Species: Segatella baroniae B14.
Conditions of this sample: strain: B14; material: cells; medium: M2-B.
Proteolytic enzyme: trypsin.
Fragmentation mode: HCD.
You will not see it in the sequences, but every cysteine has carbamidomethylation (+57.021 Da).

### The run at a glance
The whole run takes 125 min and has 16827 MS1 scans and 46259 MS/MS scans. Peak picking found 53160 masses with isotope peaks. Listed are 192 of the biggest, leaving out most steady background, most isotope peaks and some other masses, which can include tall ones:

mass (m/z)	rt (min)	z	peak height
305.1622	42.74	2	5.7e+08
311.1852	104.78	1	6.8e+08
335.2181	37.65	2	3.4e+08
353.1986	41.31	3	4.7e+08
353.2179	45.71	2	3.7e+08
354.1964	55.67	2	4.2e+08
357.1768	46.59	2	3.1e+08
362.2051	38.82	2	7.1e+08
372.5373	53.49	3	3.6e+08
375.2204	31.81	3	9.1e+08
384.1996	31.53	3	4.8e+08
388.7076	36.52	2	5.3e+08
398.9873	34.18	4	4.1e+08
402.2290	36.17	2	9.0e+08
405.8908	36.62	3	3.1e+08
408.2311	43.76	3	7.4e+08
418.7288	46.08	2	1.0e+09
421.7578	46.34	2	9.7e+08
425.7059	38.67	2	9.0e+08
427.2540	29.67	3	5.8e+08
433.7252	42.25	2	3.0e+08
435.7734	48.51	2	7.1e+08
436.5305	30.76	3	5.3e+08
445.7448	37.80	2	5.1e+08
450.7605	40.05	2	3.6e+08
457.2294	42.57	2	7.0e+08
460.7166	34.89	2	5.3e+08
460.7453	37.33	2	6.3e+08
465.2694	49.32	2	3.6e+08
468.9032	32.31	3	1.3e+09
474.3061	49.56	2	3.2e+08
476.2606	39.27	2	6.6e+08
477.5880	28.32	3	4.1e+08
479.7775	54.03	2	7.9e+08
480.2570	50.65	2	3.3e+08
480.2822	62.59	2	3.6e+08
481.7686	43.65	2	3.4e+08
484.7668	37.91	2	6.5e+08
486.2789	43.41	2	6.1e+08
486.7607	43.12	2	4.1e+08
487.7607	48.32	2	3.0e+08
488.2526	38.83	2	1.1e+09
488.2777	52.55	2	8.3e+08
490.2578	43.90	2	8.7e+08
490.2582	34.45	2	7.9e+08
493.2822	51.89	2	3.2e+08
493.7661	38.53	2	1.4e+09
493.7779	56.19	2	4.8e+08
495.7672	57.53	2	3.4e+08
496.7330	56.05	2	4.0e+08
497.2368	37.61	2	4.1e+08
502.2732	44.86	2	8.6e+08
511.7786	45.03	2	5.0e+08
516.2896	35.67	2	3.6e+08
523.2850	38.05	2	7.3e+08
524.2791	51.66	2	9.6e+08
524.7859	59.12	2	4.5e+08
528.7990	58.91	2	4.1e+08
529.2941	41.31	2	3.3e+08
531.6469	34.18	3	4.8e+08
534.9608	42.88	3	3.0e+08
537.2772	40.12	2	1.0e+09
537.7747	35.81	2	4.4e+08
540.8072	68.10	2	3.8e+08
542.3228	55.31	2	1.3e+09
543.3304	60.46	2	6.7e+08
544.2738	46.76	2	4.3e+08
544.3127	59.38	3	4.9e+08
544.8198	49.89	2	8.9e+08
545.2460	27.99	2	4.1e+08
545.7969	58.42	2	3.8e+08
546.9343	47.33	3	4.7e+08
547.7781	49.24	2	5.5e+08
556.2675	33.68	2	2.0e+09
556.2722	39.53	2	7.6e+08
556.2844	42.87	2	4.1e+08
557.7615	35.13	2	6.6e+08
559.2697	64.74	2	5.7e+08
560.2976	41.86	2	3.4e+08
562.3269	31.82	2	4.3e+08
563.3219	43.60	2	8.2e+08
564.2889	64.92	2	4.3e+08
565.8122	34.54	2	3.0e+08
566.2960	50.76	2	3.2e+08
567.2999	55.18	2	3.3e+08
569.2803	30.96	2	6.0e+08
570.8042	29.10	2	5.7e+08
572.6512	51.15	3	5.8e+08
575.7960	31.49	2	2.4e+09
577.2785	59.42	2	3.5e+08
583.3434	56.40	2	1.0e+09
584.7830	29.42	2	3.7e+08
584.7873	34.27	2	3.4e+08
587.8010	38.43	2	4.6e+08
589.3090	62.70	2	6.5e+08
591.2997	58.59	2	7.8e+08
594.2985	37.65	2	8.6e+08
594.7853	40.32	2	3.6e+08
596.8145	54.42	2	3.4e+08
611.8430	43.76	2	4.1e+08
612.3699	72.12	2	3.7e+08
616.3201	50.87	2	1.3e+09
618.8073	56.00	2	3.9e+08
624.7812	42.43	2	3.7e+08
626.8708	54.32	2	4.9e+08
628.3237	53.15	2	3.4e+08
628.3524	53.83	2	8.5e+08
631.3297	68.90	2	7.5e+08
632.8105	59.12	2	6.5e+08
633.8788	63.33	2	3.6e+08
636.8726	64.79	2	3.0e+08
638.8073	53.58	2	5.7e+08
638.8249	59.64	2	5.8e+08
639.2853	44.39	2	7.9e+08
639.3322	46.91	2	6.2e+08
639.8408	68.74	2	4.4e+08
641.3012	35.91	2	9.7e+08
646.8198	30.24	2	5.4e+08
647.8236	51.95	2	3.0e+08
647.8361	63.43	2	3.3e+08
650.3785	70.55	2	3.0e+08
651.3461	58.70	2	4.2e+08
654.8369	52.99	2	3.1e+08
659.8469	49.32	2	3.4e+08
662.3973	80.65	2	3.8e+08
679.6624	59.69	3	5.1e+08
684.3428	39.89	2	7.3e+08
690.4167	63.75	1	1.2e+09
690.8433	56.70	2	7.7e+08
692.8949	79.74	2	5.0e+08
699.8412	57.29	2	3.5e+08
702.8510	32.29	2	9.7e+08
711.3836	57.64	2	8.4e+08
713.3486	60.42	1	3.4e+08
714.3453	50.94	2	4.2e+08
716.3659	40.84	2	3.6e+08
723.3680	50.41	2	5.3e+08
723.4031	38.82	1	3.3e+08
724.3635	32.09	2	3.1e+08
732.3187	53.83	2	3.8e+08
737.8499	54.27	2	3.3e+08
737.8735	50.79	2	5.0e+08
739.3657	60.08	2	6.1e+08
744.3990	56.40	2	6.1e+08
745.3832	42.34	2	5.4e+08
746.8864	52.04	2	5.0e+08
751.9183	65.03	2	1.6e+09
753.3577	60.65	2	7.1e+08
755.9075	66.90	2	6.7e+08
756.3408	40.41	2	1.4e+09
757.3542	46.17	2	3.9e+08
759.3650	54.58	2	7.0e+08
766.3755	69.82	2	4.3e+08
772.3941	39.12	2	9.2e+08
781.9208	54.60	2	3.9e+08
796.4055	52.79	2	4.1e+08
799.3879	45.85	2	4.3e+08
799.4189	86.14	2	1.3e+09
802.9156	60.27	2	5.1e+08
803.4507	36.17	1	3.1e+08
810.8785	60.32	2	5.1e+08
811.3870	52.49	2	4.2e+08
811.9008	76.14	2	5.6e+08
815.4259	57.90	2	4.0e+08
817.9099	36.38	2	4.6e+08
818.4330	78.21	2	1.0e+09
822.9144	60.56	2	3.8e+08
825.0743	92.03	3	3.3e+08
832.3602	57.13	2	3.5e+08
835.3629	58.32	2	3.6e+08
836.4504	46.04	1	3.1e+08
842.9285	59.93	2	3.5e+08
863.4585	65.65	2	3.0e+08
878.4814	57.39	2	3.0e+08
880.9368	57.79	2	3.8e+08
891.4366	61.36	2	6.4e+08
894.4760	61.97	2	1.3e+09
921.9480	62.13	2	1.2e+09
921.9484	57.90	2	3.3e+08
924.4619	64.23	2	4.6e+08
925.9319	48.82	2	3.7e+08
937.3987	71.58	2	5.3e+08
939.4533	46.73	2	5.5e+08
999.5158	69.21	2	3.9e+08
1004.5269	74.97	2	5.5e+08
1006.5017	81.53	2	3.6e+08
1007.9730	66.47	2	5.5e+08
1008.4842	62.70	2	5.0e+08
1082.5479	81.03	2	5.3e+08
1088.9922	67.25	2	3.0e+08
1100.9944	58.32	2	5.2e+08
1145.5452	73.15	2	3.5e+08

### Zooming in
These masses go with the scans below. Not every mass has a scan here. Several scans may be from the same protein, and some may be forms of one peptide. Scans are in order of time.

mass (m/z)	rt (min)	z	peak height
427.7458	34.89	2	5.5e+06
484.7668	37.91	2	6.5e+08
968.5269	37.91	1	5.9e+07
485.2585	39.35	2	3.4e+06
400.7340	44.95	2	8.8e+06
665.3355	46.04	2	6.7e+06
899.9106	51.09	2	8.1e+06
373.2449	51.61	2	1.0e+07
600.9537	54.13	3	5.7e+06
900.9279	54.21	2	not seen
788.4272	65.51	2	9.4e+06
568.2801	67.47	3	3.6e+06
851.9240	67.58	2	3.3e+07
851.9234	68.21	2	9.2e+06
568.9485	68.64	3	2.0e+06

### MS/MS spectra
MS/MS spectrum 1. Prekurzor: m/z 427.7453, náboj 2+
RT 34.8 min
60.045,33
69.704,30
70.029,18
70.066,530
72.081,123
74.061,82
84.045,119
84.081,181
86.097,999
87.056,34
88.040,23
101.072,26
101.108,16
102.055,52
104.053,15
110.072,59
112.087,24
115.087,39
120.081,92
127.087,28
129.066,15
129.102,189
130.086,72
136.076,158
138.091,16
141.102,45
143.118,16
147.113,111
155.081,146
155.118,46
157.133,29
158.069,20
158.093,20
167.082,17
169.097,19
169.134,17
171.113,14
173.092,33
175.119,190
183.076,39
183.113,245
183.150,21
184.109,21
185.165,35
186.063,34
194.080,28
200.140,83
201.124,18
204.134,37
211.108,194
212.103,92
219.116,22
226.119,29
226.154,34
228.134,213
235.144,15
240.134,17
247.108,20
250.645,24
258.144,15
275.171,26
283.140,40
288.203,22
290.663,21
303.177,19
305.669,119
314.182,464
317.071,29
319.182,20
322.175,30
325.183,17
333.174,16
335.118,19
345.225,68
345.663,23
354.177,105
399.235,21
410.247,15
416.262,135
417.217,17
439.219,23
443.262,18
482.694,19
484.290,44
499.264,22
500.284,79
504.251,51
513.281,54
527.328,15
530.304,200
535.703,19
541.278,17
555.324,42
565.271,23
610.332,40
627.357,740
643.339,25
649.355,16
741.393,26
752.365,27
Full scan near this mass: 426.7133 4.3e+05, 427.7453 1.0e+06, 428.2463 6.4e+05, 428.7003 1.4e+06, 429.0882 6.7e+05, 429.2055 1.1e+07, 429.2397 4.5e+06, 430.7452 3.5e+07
Fragment matches:
ion	m/z
y1	175.119
y2	288.203
y3	345.225
y4	416.262
y5	530.304
y6	627.357
y6++	314.182
b2	228.134
y1-NH3	158.093
y4-NH3	399.235
y5-NH3	513.281
y6-NH3	610.332
y6-NH3++	305.669
b2-NH3	211.108
a2	200.140
internal AG-CO	101.072
internal AG	129.066
internal GL-CO	143.118
internal GL	171.113
internal NP-CO	184.109
internal NP	212.103
internal PNA	283.140
P immonium	70.066
L/I immonium	86.097
N immonium	87.056
R-NH3 immonium	112.087
Rank 1: LNPNAGLR
Match confidence: 0.99
Also possible: none close
Source protein: Putative immunoreactive 43 kDa antigen PG32 (PBR_2501, D8DZE1, Segatella baroniae)

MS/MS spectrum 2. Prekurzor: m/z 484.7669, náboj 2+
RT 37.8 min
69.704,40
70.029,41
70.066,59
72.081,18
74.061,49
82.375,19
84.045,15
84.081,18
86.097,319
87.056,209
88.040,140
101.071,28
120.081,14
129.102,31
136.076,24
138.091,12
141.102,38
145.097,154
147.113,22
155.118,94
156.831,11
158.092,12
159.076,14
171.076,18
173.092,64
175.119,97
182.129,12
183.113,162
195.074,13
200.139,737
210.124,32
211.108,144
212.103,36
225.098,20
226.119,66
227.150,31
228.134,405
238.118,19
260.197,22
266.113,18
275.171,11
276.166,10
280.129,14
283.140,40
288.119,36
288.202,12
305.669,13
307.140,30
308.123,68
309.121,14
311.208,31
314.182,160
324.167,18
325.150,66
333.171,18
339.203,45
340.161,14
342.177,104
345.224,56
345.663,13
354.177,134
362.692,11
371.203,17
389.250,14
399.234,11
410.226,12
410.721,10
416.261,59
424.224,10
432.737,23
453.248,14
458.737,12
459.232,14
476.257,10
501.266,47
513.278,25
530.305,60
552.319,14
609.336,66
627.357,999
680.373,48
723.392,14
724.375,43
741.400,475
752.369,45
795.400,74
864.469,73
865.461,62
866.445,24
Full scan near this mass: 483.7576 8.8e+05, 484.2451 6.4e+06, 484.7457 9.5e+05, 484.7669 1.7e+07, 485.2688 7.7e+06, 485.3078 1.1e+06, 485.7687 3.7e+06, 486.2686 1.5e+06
Compared with scan 1, the neutral mass is about 114.04 Da heavier. Recurring here: scan 1's y1, y2, y3, y4, y5, y6 and y6++. Moved by the same mass: scan 1's b2 to 342.177 (b3 here).
Fragment matches:
ion	m/z
y1	175.119
y2	288.202
y3	345.224
y4	416.261
y5	530.305
y6	627.357
y6++	314.182
y7	741.400
y7++	371.203
b2	228.134
b3	342.177
y1-NH3	158.092
y4-NH3	399.234
y5-NH3	513.278
y6-NH3++	305.669
y7-NH3	724.375
y7-NH3++	362.692
b2-H2O	210.124
b2-NH3	211.108
b3-H2O	324.167
b3-NH3	325.150
a1	87.056
a2	200.139
prec-NH3++	476.257
internal NP	212.103
internal PNA	283.140
internal PNAG	340.161
internal PNAGL	453.248
P immonium	70.066
L/I immonium	86.097
Rank 1: NLNPNAGLR
Match confidence: 0.99
Also possible: none close
Source protein: Putative immunoreactive 43 kDa antigen PG32 (PBR_2501, D8DZE1, Segatella baroniae)
Probably mixed in: TADAGYLTR (2+), giving b2 173.092, y2 276.166, b3 288.119, y3 389.250, y5 609.336, y6 680.373, y7 795.400

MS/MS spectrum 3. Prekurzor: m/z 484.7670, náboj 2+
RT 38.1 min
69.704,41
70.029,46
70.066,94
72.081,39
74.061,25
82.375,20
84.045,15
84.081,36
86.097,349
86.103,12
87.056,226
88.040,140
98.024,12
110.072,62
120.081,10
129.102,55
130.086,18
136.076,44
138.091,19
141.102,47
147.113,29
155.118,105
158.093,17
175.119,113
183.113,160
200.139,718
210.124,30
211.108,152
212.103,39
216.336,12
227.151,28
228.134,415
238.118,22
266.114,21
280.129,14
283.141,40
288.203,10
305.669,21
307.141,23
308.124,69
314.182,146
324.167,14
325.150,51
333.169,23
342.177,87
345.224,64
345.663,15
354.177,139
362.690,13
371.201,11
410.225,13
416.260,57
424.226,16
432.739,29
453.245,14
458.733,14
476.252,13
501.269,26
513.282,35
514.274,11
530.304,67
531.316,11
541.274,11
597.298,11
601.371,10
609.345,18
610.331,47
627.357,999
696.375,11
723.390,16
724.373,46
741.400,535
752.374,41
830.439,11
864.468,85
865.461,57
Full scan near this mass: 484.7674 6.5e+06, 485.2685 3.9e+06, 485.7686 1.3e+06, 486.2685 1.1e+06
The same precursor as scan 2 and at about the same time. The peaks in common include scan 2's y2, y3, y4, y5, y6, y6++, y7 and y7++.
Fragment matches:
ion	m/z
y1	175.119
y2	288.203
y3	345.224
y4	416.260
y5	530.304
y6	627.357
y6++	314.182
y7	741.400
y7++	371.201
b2	228.134
b3	342.177
y1-NH3	158.093
y5-NH3	513.282
y6-NH3	610.331
y6-NH3++	305.669
y7-NH3	724.373
y7-NH3++	362.690
b2-H2O	210.124
b2-NH3	211.108
b3-H2O	324.167
b3-NH3	325.150
a1	87.056
a2	200.139
prec-NH3++	476.252
internal NP	212.103
internal PNA	283.141
internal PNAGL	453.245
P immonium	70.066
L/I immonium	86.097
Rank 1: NLNPNAGLR
Match confidence: 0.99
Also possible: none close
Source protein: Putative immunoreactive 43 kDa antigen PG32 (PBR_2501, D8DZE1, Segatella baroniae)

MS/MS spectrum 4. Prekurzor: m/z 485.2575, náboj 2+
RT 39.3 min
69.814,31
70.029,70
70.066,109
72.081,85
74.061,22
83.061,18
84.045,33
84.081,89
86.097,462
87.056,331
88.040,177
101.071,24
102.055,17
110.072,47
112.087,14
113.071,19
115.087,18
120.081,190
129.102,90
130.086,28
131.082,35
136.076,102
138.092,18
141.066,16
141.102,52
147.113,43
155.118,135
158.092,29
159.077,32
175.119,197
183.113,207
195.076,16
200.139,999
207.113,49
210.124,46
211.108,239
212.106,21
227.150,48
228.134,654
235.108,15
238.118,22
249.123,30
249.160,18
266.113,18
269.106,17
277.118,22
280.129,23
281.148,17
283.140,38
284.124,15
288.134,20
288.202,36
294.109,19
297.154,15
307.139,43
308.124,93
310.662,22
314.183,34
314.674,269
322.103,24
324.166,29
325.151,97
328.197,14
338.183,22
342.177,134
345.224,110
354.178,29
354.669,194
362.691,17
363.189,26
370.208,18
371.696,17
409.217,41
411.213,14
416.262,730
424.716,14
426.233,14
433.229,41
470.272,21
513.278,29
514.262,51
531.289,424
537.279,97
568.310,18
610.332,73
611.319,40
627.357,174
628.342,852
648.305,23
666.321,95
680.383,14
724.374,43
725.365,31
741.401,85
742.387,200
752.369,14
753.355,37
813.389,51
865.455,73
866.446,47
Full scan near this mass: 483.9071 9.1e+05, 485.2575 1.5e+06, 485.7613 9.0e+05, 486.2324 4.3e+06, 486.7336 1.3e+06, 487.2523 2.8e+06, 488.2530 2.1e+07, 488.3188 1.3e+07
Relative to scan 3, this peptide measures about 0.98 Da heavier. Shared peaks include that scan's b2, b3, y1, y2, y3 and y4. Shifted by that mass, divided by the ion's charge: scan 3's y5 to 531.289, y6 to 628.342, y6++ to 314.674, y7 to 742.387, y7++ to 371.696.
Fragment matches:
ion	m/z
y1	175.119
y2	288.202
y3	345.224
y4	416.262
y5	531.289
y6	628.342
y6++	314.674
y7	742.387
y7++	371.696
b2	228.134
b3	342.177
y1-NH3	158.092
y3-NH3	328.197
y5-NH3	514.262
y6-NH3	611.319
b2-H2O	210.124
b2-NH3	211.108
b3-H2O	324.166
b3-NH3	325.151
a1	87.056
a2	200.139
a3	314.183
internal PN[+0.9840]A	284.124
P immonium	70.066
L/I immonium	86.097
R-NH3 immonium	112.087
Rank 1: NLNPN[+0.9840]AGLR
Match confidence: 0.99
Also possible: none close
Source protein: Putative immunoreactive 43 kDa antigen PG32 (PBR_2501, D8DZE1, Segatella baroniae)

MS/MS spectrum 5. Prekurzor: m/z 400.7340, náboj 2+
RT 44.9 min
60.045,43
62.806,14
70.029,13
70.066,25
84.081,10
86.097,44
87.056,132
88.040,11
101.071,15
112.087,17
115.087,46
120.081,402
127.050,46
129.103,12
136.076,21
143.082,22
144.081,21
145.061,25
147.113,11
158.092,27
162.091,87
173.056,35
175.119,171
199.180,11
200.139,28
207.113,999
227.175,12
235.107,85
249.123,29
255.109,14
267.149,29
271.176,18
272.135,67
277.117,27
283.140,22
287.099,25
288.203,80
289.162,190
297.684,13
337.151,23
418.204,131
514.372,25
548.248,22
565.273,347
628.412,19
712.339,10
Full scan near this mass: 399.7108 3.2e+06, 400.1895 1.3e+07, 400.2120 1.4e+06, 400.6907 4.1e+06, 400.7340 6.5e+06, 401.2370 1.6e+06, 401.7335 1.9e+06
Fragment matches:
ion	m/z
y1	175.119
y2	288.203
y4	514.372
y5	628.412
b2	173.056
b3	287.099
y1-NH3	158.092
y2-NH3	271.176
a2	145.061
L/I immonium	86.097
N immonium	87.056
D immonium	88.040
R-NH3 immonium	112.087
Rank 1: GDNIILR
Match confidence: 0.55
Also possible: something unlisted, 0.45
Source protein: CHU large protein candidate pectate lyase, polysaccharide lyase family 1 protein (PBR_0729, D8DT50, Segatella baroniae), if the peptide is right

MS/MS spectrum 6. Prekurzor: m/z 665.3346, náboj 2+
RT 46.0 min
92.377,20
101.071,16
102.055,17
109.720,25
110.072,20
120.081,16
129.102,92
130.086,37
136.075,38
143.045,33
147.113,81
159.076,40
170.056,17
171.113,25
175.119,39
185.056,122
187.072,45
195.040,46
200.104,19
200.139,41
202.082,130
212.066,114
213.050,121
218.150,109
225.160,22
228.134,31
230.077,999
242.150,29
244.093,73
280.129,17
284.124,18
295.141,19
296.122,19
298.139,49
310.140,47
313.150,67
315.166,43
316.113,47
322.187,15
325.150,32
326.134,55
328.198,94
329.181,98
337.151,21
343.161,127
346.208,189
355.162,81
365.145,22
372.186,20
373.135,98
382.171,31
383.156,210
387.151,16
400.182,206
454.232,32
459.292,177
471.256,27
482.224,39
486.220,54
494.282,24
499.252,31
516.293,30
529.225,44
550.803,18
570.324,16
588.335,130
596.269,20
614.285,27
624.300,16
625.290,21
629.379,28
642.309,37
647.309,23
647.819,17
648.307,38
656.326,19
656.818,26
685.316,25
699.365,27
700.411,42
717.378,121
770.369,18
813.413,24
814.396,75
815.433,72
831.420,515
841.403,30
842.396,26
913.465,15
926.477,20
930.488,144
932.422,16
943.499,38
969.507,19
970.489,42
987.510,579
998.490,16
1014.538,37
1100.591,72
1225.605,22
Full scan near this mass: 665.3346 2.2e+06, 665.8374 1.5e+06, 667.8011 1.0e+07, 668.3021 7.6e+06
Fragment matches:
ion	m/z
y1	147.113
y2	218.150
y3	346.208
y4	459.292
y5	588.335
y6	717.378
y7	831.420
y8	930.488
y9	987.510
y10	1100.591
y10++	550.803
b2	230.077
b3	343.161
b4	400.182
b5	499.252
y1-H2O	129.102
y1-NH3	130.086
y2-H2O	200.139
y3-H2O	328.198
y3-NH3	329.181
y5-H2O	570.324
y6-H2O	699.365
y7-H2O	813.413
y7-NH3	814.396
y8-NH3	913.465
y9-H2O	969.507
y9-NH3	970.489
b2-H2O	212.066
b2-NH3	213.050
b3-H2O	325.150
b3-NH3	326.134
b4-H2O	382.171
b4-NH3	383.156
b5-NH3	482.224
b6-NH3	596.269
a2	202.082
a3	315.166
a4	372.186
a5	471.256
prec-H2O++	656.326
prec-NH3++	656.818
internal LG	171.113
internal QA	200.104
internal NL	228.134
internal IQ	242.150
internal NE	244.093
internal NEE	373.135
internal NEEI	486.220
Q immonium	101.071
E immonium	102.055
Rank 1: DNLGVNEEIQAK
Match confidence: 0.99
Also possible: none close
Source protein: CHU large protein candidate pectate lyase, polysaccharide lyase family 1 protein (PBR_0729, D8DT50, Segatella baroniae)
Probably mixed in: DAEAQDALNQVR (2+), giving y1 175.119, b2 187.072, b3 316.113, b4 387.151, y6 700.411, y7 815.433, y8 943.499, y9 1014.538

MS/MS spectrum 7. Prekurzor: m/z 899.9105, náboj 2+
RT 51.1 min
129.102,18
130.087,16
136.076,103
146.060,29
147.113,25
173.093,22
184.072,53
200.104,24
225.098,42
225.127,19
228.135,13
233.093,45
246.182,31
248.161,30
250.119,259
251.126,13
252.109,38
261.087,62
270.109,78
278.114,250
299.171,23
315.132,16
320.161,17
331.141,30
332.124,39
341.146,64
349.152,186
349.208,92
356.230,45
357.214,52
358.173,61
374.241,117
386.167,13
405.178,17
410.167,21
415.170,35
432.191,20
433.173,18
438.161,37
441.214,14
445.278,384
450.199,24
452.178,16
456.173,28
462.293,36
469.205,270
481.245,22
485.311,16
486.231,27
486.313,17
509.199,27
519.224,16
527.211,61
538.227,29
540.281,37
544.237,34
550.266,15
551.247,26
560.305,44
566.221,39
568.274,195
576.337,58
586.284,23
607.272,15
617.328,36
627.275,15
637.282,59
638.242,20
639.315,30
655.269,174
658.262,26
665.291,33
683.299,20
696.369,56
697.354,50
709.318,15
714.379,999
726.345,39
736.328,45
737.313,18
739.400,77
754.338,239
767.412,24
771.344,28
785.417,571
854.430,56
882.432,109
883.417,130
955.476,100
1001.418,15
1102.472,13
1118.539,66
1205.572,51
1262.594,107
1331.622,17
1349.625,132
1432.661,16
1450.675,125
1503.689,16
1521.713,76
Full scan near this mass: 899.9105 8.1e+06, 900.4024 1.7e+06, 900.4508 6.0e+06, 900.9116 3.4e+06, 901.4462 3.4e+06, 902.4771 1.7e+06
Fragment matches:
ion	m/z
y1	147.113
y2	248.161
y3	349.208
y4	462.293
y5	576.337
y6	739.400
y7	854.430
y8	955.476
y9	1118.539
y10	1205.572
y11	1262.594
y12	1349.625
y13	1450.675
y14	1521.713
b2	278.114
b3	349.152
b4	450.199
y1-H2O	129.102
y1-NH3	130.087
y12-H2O	1331.622
y13-H2O	1432.661
y14-H2O	1503.689
b2-NH3	261.087
b3-H2O	331.141
b3-NH3	332.124
b4-H2O	432.191
b4-NH3	433.173
b5-H2O	519.224
a2	250.119
Y immonium	136.076
Rank 1: NYATSGSYTDYNITTK
Match confidence: 0.99
Also possible: none close
Source protein: CHU large protein candidate pectate lyase, polysaccharide lyase family 1 protein (PBR_0729, D8DT50, Segatella baroniae)

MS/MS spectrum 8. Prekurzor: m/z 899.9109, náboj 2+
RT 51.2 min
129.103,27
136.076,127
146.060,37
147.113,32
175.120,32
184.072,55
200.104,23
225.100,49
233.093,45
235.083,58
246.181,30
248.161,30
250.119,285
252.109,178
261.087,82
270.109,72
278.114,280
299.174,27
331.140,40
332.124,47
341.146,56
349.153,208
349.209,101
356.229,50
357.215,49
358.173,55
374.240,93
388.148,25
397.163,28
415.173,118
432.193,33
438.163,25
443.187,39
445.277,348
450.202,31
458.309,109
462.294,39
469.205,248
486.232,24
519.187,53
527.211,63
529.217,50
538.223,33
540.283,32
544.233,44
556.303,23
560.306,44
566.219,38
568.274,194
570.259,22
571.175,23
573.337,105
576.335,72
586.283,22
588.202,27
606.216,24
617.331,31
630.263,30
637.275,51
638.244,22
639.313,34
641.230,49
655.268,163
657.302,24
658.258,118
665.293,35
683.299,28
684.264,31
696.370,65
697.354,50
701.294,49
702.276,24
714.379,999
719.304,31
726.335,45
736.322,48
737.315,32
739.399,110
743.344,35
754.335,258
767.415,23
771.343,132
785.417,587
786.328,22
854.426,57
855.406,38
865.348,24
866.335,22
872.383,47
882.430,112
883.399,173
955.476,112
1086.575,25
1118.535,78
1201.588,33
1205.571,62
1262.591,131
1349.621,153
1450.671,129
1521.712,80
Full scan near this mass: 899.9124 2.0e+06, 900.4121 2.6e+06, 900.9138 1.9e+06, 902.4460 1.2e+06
The same precursor as scan 7 and at about the same time. The peaks in common include that scan's y7, y8, y9, y10, y11, y12, y13 and y14.
Fragment matches:
ion	m/z
y1	147.113
y2	248.161
y3	349.209
y4	462.294
y5	576.335
y6	739.399
y7	854.426
y8	955.476
y9	1118.535
y10	1205.571
y11	1262.591
y12	1349.621
y13	1450.671
y14	1521.712
b2	278.114
b3	349.153
b4	450.202
y1-H2O	129.103
b2-NH3	261.087
b3-H2O	331.140
b3-NH3	332.124
b4-H2O	432.193
a2	250.119
Y immonium	136.076
Rank 1: NYATSGSYTDYNITTK
Match confidence: 0.99
Also possible: none close
Source protein: CHU large protein candidate pectate lyase, polysaccharide lyase family 1 protein (PBR_0729, D8DT50, Segatella baroniae)

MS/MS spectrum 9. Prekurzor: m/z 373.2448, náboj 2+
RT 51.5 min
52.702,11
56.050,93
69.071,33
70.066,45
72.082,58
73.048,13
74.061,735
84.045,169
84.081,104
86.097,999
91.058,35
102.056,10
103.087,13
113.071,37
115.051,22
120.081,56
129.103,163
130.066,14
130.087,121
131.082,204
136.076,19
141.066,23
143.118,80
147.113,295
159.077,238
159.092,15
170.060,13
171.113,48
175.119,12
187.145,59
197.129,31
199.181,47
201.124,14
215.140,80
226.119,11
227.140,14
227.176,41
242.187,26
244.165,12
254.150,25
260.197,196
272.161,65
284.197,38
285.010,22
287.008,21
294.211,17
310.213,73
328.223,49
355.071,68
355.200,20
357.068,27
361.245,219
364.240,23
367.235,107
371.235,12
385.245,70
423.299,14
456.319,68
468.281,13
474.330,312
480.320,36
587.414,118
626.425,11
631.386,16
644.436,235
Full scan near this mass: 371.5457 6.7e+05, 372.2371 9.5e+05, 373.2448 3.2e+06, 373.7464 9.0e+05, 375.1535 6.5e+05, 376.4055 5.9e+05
Fragment matches:
ion	m/z
y1	147.113
y2	260.197
y3	361.245
y4	474.330
y5	587.414
y5++	294.211
y6	644.436
b2	159.077
b3	272.161
b4	385.245
y1-H2O	129.103
y1-NH3	130.087
y2-H2O	242.187
y4-H2O	456.319
y6-H2O	626.425
b2-H2O	141.066
b3-H2O	254.150
b4-H2O	367.235
b5-H2O	468.281
a1	74.061
a2	131.082
a3	244.165
prec-H2O++	364.240
internal GI-CO	143.118
internal GI	171.113
internal LT-CO	187.145
internal LT-H2O	197.129
internal IL-CO	199.181
internal LT	215.140
internal IL	227.176
internal GIL	284.197
internal ILT-H2O	310.213
internal ILT	328.223
K-NH3 immonium	84.081
L/I immonium	86.097
Rank 1: TGILTIK
Match confidence: 0.99
Also possible: none close
Source protein: CHU large protein candidate pectate lyase, polysaccharide lyase family 1 protein (PBR_0729, D8DT50, Segatella baroniae)

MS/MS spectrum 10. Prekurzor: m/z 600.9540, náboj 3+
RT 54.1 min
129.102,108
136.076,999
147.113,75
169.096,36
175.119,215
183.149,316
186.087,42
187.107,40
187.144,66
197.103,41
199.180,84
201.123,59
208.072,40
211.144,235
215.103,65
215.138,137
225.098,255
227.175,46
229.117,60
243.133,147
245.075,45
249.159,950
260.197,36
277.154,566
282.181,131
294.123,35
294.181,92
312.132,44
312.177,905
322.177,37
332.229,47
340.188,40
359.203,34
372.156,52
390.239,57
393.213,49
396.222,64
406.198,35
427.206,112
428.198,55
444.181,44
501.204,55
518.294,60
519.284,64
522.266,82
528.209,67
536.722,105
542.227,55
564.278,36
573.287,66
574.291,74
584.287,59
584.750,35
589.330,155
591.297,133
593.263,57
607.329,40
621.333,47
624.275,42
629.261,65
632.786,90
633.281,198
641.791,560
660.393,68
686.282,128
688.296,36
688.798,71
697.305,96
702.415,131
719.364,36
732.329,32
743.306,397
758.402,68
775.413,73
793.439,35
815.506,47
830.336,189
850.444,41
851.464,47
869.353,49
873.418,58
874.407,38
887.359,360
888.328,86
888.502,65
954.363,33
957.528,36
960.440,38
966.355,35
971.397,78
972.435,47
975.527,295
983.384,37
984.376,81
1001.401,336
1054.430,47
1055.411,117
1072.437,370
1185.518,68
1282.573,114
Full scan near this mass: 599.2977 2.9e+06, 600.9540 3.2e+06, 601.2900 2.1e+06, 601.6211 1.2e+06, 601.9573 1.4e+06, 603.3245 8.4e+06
Fragment matches:
ion	m/z
y1	175.119
y2	312.177
y3	427.206
y4	542.227
y5	629.261
y6	686.282
y7	743.306
y7++	372.156
y8	830.336
y9	887.359
y9++	444.181
y10	1001.401
y10++	501.204
y11	1072.437
y11++	536.722
y12	1185.518
y12++	593.263
y13	1282.573
y13++	641.791
b2	277.154
b3	390.239
b4	519.284
y9-H2O	869.353
y10-H2O	983.384
y10-NH3	984.376
y11-H2O	1054.430
y11-NH3	1055.411
y11-NH3++	528.209
y12-NH3++	584.750
y13-H2O++	632.786
y13-NH3++	633.281
y14-H2O++	697.305
a2	249.159
internal PL-CO	183.149
internal AN	186.087
internal LI-CO	199.180
internal PL	211.144
internal IE-CO	215.138
internal LI	227.175
internal IE	243.133
internal PLA	282.181
internal IEP-H2O	322.177
internal IEP	340.188
internal PLAN	396.222
Y immonium	136.076
Rank 1: YLIEPLANGSGGSDDHR
Match confidence: 0.99
Also possible: none close
Source protein: CHU large protein candidate pectate lyase, polysaccharide lyase family 1 protein (PBR_0729, D8DT50, Segatella baroniae)

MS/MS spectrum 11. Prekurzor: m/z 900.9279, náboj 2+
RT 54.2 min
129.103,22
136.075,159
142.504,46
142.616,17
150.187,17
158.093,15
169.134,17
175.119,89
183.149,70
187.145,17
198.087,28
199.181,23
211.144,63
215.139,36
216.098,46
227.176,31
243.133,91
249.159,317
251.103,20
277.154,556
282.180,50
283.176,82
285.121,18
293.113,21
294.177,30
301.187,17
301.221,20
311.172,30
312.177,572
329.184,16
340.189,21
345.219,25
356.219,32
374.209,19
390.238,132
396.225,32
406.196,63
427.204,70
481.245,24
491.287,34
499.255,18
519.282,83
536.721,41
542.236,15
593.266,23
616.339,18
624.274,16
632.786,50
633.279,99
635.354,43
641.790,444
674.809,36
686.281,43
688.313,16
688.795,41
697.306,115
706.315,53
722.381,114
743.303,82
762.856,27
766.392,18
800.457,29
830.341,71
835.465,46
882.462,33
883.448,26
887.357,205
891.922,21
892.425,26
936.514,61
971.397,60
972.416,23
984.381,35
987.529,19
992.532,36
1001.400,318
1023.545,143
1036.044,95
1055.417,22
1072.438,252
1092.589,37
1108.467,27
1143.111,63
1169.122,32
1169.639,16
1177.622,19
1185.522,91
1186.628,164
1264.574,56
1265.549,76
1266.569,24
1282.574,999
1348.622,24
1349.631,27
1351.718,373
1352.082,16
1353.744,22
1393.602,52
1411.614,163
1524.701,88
The same neutral mass as scan 10, at another charge and at about the same time. The peaks in common include scan 10's y9, y10, y11, y11++, y12, y12++, y13 and y13++.
Fragment matches:
ion	m/z
y1	175.119
y2	312.177
y3	427.204
y4	542.236
y6	686.281
y7	743.303
y8	830.341
y9	887.357
y10	1001.400
y11	1072.438
y11++	536.721
y12	1185.522
y12++	593.266
y13	1282.574
y13++	641.790
y14	1411.614
y14++	706.315
y15	1524.701
y15++	762.856
b2	277.154
b3	390.238
b4	519.282
b5	616.339
b7	800.457
y1-NH3	158.093
y10-NH3	984.381
y11-NH3	1055.417
y13-H2O	1264.574
y13-NH3	1265.549
y13-H2O++	632.786
y13-NH3++	633.279
y14-H2O	1393.602
y14-H2O++	697.306
a2	249.159
a4	491.287
prec-H2O++	891.922
internal PL-CO	183.149
internal LI-CO	199.181
internal PL	211.144
internal IE-CO	215.139
internal LI	227.176
internal IE	243.133
internal PLA	282.180
internal IEP	340.189
internal LIE	356.219
internal PLAN	396.225
Y immonium	136.075
prec-H2O++ M+1	892.425
Rank 1: YLIEPLANGSGGSDDHR
Match confidence: 0.99
Also possible: none close
Source protein: CHU large protein candidate pectate lyase, polysaccharide lyase family 1 protein (PBR_0729, D8DT50, Segatella baroniae)

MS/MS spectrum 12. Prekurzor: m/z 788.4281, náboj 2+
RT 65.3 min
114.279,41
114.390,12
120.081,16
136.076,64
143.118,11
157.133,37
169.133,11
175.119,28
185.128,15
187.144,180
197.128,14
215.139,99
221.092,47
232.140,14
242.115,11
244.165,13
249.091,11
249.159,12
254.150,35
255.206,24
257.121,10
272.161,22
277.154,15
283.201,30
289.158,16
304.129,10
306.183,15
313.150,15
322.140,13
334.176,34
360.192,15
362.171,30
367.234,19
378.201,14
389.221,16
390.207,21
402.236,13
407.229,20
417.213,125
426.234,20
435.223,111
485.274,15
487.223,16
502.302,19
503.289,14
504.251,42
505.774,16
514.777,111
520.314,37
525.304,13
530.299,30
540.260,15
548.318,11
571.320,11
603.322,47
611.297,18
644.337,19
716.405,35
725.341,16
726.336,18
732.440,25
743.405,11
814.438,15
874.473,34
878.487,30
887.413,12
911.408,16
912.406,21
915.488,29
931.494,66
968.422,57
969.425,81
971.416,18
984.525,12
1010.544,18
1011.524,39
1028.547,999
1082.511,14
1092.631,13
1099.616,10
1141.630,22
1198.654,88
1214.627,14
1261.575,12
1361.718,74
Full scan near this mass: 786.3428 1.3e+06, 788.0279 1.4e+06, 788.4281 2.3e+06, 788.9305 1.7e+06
Fragment matches:
ion	m/z
y1	175.119
y2	289.158
y3	390.207
y4	504.251
y5	603.322
y6	716.405
y8	874.473
y9	931.494
y10	1028.547
y10++	514.777
y11	1141.630
y11++	571.320
y12	1198.654
y13	1361.718
b2	215.139
b3	378.201
b4	435.223
y4-NH3	487.223
y10-H2O	1010.544
y10-NH3	1011.524
y10-H2O++	505.774
b2-H2O	197.128
b3-H2O	360.192
b4-H2O	417.213
b5-H2O	530.299
a2	187.144
a4	407.229
internal YG	221.092
internal PGS	242.115
internal IY-CO	249.159
internal SAL-H2O	254.150
internal SAL	272.161
internal IY	277.154
internal PGSA	313.150
internal IYG	334.176
internal PGSAL	426.234
internal PGSALV	525.304
Y immonium	136.076
Rank 1: TIYGLPGSALVNTNR
Match confidence: 0.99
Also possible: none close
Source protein: CHU large protein candidate pectate lyase, polysaccharide lyase family 1 protein (PBR_0729, D8DT50, Segatella baroniae)
Probably mixed in: ALDTYNHAFGSTIGGENASFMR (3+), giving b2 185.128, y4 540.260, y5 611.297, y6 725.341, y8 911.408, y9 968.422

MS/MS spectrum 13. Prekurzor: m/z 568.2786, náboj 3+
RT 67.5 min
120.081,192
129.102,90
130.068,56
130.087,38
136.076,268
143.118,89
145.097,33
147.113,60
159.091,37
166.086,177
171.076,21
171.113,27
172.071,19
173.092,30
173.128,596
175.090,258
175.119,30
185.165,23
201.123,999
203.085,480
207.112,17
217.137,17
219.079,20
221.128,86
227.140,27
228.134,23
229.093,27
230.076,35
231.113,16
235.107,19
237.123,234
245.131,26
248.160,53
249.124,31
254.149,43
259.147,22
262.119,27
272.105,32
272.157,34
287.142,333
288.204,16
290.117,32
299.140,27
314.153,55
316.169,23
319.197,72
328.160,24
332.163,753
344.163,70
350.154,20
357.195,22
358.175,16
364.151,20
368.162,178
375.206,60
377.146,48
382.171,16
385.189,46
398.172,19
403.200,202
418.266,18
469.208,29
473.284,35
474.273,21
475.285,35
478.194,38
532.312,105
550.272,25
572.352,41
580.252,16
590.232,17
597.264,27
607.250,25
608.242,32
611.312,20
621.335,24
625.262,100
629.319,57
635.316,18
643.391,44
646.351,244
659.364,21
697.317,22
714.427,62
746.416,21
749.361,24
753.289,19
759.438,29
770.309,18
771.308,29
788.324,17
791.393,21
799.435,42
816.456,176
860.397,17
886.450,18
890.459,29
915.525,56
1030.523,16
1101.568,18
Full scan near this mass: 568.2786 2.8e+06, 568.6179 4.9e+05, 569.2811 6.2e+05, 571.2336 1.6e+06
Fragment matches:
ion	m/z
y1	147.113
y2	248.160
y3	319.197
y4	418.266
y5	475.285
y6	532.312
y7	646.351
y8	759.438
y9	816.456
y10	915.525
b2	249.124
b3	364.151
b4	478.194
b5	625.262
b6	788.324
y1-H2O	129.102
y1-NH3	130.087
y4-NH3++	201.123
y7-NH3	629.319
y9-NH3	799.435
b2-H2O	231.113
b5-H2O	607.250
b6-H2O	770.309
a2	221.128
a5	597.264
internal GVA	228.134
internal NGG	229.093
internal NGGV	328.160
internal FDN	377.146
F immonium	120.081
Y immonium	136.076
Rank 1: TFDNFYVGINGGVATK
Match confidence: 0.90
Also possible: none close
Source protein: Putative immunoreactive 43 kDa antigen PG32 (PBR_2501, D8DZE1, Segatella baroniae)

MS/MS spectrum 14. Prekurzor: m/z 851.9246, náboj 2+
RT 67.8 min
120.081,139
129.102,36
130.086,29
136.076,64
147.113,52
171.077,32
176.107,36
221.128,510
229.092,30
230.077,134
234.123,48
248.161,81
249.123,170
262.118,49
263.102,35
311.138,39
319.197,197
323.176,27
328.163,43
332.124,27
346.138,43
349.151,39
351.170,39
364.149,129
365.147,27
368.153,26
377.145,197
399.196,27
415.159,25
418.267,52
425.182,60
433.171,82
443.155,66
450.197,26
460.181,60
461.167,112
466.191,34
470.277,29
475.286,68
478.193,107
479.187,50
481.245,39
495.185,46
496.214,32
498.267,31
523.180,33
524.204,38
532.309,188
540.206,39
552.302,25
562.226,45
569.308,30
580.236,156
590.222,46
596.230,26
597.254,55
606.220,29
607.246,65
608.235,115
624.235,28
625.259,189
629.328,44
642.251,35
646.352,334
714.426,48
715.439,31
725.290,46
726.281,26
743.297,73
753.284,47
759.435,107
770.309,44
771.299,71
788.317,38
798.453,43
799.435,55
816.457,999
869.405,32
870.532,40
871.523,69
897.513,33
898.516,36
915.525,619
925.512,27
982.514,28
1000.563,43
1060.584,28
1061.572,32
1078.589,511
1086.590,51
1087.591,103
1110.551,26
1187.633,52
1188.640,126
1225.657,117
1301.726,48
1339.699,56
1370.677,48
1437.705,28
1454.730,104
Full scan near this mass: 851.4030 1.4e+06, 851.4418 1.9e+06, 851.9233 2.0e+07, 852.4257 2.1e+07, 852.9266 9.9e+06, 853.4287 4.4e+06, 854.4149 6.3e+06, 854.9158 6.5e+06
The same neutral mass as scan 13, at another charge and at about the same time. Shared peaks include that scan's y3, y4, y5, y6, y7, y8, y9 and y10.
Fragment matches:
ion	m/z
y1	147.113
y2	248.161
y3	319.197
y4	418.267
y5	475.286
y6	532.309
y7	646.352
y8	759.435
y9	816.457
y10	915.525
y11	1078.589
y12	1225.657
y13	1339.699
y14	1454.730
b2	249.123
b3	364.149
b4	478.193
b5	625.259
b6	788.317
y1-H2O	129.102
y1-NH3	130.086
y7-NH3	629.328
y9-H2O	798.453
y9-NH3	799.435
y10-H2O	897.513
y11-H2O	1060.584
b3-H2O	346.138
b4-H2O	460.181
b4-NH3	461.167
b5-H2O	607.246
b5-NH3	608.235
b6-H2O	770.309
b6-NH3	771.299
a2	221.128
a4	450.197
internal NGG	229.092
internal DN	230.077
internal NF-CO	234.123
internal NF	262.118
internal FD	263.102
internal FY	311.138
internal NGGV	328.163
internal FDN	377.145
internal NFY	425.182
internal DNFY	540.206
F immonium	120.081
Y immonium	136.076
y10-H2O M+1	898.516
Rank 1: TFDNFYVGINGGVATK
Match confidence: 0.99
Also possible: none close
Source protein: Putative immunoreactive 43 kDa antigen PG32 (PBR_2501, D8DZE1, Segatella baroniae)

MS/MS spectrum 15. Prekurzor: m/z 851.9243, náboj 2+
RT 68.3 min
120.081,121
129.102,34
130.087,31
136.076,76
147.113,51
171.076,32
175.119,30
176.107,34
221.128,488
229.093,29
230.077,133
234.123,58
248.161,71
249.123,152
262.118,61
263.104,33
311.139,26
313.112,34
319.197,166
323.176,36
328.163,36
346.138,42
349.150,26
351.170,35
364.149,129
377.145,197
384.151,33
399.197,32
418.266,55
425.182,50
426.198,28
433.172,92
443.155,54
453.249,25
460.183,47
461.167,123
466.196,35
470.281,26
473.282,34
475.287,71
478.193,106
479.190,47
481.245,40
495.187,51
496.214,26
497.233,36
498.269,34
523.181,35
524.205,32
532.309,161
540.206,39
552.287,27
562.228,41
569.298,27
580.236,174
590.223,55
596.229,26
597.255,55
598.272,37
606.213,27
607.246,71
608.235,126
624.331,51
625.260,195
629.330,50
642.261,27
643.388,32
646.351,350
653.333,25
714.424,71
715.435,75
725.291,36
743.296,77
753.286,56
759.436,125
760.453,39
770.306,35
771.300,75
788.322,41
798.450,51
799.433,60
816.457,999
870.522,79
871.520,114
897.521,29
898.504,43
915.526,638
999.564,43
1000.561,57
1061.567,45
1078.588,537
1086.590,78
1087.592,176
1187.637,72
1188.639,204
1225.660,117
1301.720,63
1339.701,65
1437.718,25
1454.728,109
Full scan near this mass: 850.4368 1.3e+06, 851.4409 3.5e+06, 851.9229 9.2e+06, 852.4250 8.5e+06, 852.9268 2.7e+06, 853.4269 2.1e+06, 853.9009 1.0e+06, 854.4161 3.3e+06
Same precursor as scan 14 and at about the same time. Shared peaks include scan 14's y7, y8, y9, y10, y11, y12, y13 and y14.
Fragment matches:
ion	m/z
y1	147.113
y2	248.161
y3	319.197
y4	418.266
y5	475.287
y6	532.309
y7	646.351
y8	759.436
y9	816.457
y10	915.526
y11	1078.588
y12	1225.660
y13	1339.701
y14	1454.728
b2	249.123
b3	364.149
b4	478.193
b5	625.260
b6	788.322
y1-H2O	129.102
y1-NH3	130.087
y7-NH3	629.330
y9-H2O	798.450
y9-NH3	799.433
y10-H2O	897.521
y10-NH3	898.504
y11-NH3	1061.567
b3-H2O	346.138
b4-H2O	460.183
b4-NH3	461.167
b5-H2O	607.246
b5-NH3	608.235
b6-NH3	771.300
a2	221.128
internal NGG	229.093
internal DN	230.077
internal NF-CO	234.123
internal NF	262.118
internal FD	263.104
internal FY	311.139
internal NGGV	328.163
internal FDN	377.145
internal NFY	425.182
internal DNFY	540.206
F immonium	120.081
Y immonium	136.076
Rank 1: TFDNFYVGINGGVATK
Match confidence: 0.99
Also possible: none close
Source protein: Putative immunoreactive 43 kDa antigen PG32 (PBR_2501, D8DZE1, Segatella baroniae)

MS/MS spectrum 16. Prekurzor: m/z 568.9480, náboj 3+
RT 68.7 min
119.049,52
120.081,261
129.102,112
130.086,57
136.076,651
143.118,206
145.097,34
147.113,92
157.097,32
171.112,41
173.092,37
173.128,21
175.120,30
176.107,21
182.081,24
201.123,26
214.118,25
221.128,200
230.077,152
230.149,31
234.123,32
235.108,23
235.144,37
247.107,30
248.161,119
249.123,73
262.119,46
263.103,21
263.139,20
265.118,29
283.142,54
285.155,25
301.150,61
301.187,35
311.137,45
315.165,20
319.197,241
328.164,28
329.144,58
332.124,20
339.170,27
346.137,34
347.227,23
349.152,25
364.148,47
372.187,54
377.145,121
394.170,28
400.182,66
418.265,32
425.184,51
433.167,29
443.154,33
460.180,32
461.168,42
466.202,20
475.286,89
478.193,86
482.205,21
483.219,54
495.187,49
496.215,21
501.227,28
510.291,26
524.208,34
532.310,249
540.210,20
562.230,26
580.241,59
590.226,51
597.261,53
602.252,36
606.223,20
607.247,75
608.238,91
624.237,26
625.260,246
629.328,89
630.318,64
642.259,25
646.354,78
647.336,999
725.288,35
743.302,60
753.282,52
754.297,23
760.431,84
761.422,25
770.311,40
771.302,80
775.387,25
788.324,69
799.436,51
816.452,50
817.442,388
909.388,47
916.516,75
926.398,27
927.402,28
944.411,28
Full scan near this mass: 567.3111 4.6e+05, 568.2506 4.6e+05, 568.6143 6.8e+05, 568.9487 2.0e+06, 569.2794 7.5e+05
Fragment matches:
ion	m/z
y1	147.113
y2	248.161
y3	319.197
y4	418.265
y5	475.286
y6	532.310
y7	647.336
y9	817.442
y10	916.516
b2	249.123
b3	364.148
b4	478.193
b5	625.260
b6	788.324
b8	944.411
y1-H2O	129.102
y1-NH3	130.086
y2-H2O	230.149
y3-H2O	301.187
y4-NH3++	201.123
y7-H2O	629.328
y7-H2O++	315.165
y9-H2O	799.436
b3-H2O	346.137
b4-H2O	460.180
b4-NH3	461.168
b5-H2O	607.247
b5-NH3	608.238
b6-H2O	770.311
b6-NH3	771.302
b8-H2O	926.398
a2	221.128
internal GI-CO	143.118
internal AT-CO	145.097
internal VG	157.097
internal GI	171.112
internal AT	173.092
internal GGV	214.118
internal DN	230.077
internal NF-CO	234.123
internal FD-CO	235.108
internal YV-CO	235.144
internal NF	262.119
internal FD	263.103
internal YV	263.139
internal FY-CO	283.142
internal GGVA	285.155
internal FY	311.137
internal N[+0.9840]GGV	329.144
internal FDN	377.145
internal NFY	425.184
internal DNFY	540.210
F immonium	120.081
Y immonium	136.076
b8-H2O M+1	927.402
Rank 1: TFDNFYVGIN[+0.9840]GGVATK picked at isotope +1
Match confidence: 0.90
Also possible: none close
Source protein: Putative immunoreactive 43 kDa antigen PG32 (PBR_2501, D8DZE1, Segatella baroniae)

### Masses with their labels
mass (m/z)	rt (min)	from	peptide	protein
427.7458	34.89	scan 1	LNPNAGLR	Putative immunoreactive 43 kDa antigen PG32 (D8DZE1)
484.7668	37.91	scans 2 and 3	NLNPNAGLR	Putative immunoreactive 43 kDa antigen PG32 (D8DZE1)
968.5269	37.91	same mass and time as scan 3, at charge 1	NLNPNAGLR	Putative immunoreactive 43 kDa antigen PG32 (D8DZE1)
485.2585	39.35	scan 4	NLNPN[+0.9840]AGLR	Putative immunoreactive 43 kDa antigen PG32 (D8DZE1)
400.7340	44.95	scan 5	GDNIILR (uncertain)	CHU large protein candidate pectate lyase, polysaccharide lyase family 1 protein (D8DT50), if the peptide is right
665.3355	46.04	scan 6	DNLGVNEEIQAK	CHU large protein candidate pectate lyase, polysaccharide lyase family 1 protein (D8DT50)
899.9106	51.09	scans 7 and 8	NYATSGSYTDYNITTK	CHU large protein candidate pectate lyase, polysaccharide lyase family 1 protein (D8DT50)
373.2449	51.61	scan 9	TGILTIK	CHU large protein candidate pectate lyase, polysaccharide lyase family 1 protein (D8DT50)
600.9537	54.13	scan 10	YLIEPLANGSGGSDDHR	CHU large protein candidate pectate lyase, polysaccharide lyase family 1 protein (D8DT50)
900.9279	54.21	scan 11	YLIEPLANGSGGSDDHR	CHU large protein candidate pectate lyase, polysaccharide lyase family 1 protein (D8DT50)
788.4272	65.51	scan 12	TIYGLPGSALVNTNR	CHU large protein candidate pectate lyase, polysaccharide lyase family 1 protein (D8DT50)
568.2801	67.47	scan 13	TFDNFYVGINGGVATK	Putative immunoreactive 43 kDa antigen PG32 (D8DZE1)
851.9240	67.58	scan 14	TFDNFYVGINGGVATK	Putative immunoreactive 43 kDa antigen PG32 (D8DZE1)
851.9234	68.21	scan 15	TFDNFYVGINGGVATK	Putative immunoreactive 43 kDa antigen PG32 (D8DZE1)
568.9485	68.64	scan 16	TFDNFYVGIN[+0.9840]GGVATK picked at isotope +1	Putative immunoreactive 43 kDa antigen PG32 (D8DZE1)

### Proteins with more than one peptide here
- Scans 1, 2, 3, 4, 13, 14, 15 and 16: 3 peptides of Putative immunoreactive 43 kDa antigen PG32 (PBR_2501, D8DZE1, Segatella baroniae). These scans cover residues 27-42 and 51-59 of its 378 residues.
- Scans 6, 7, 8, 9, 10, 11 and 12: 5 peptides of CHU large protein candidate pectate lyase, polysaccharide lyase family 1 protein (PBR_0729, D8DT50, Segatella baroniae). These scans cover residues 89-103, 109-115, 181-197 and 284-311 of its 403 residues. Scan 5 may belong here too.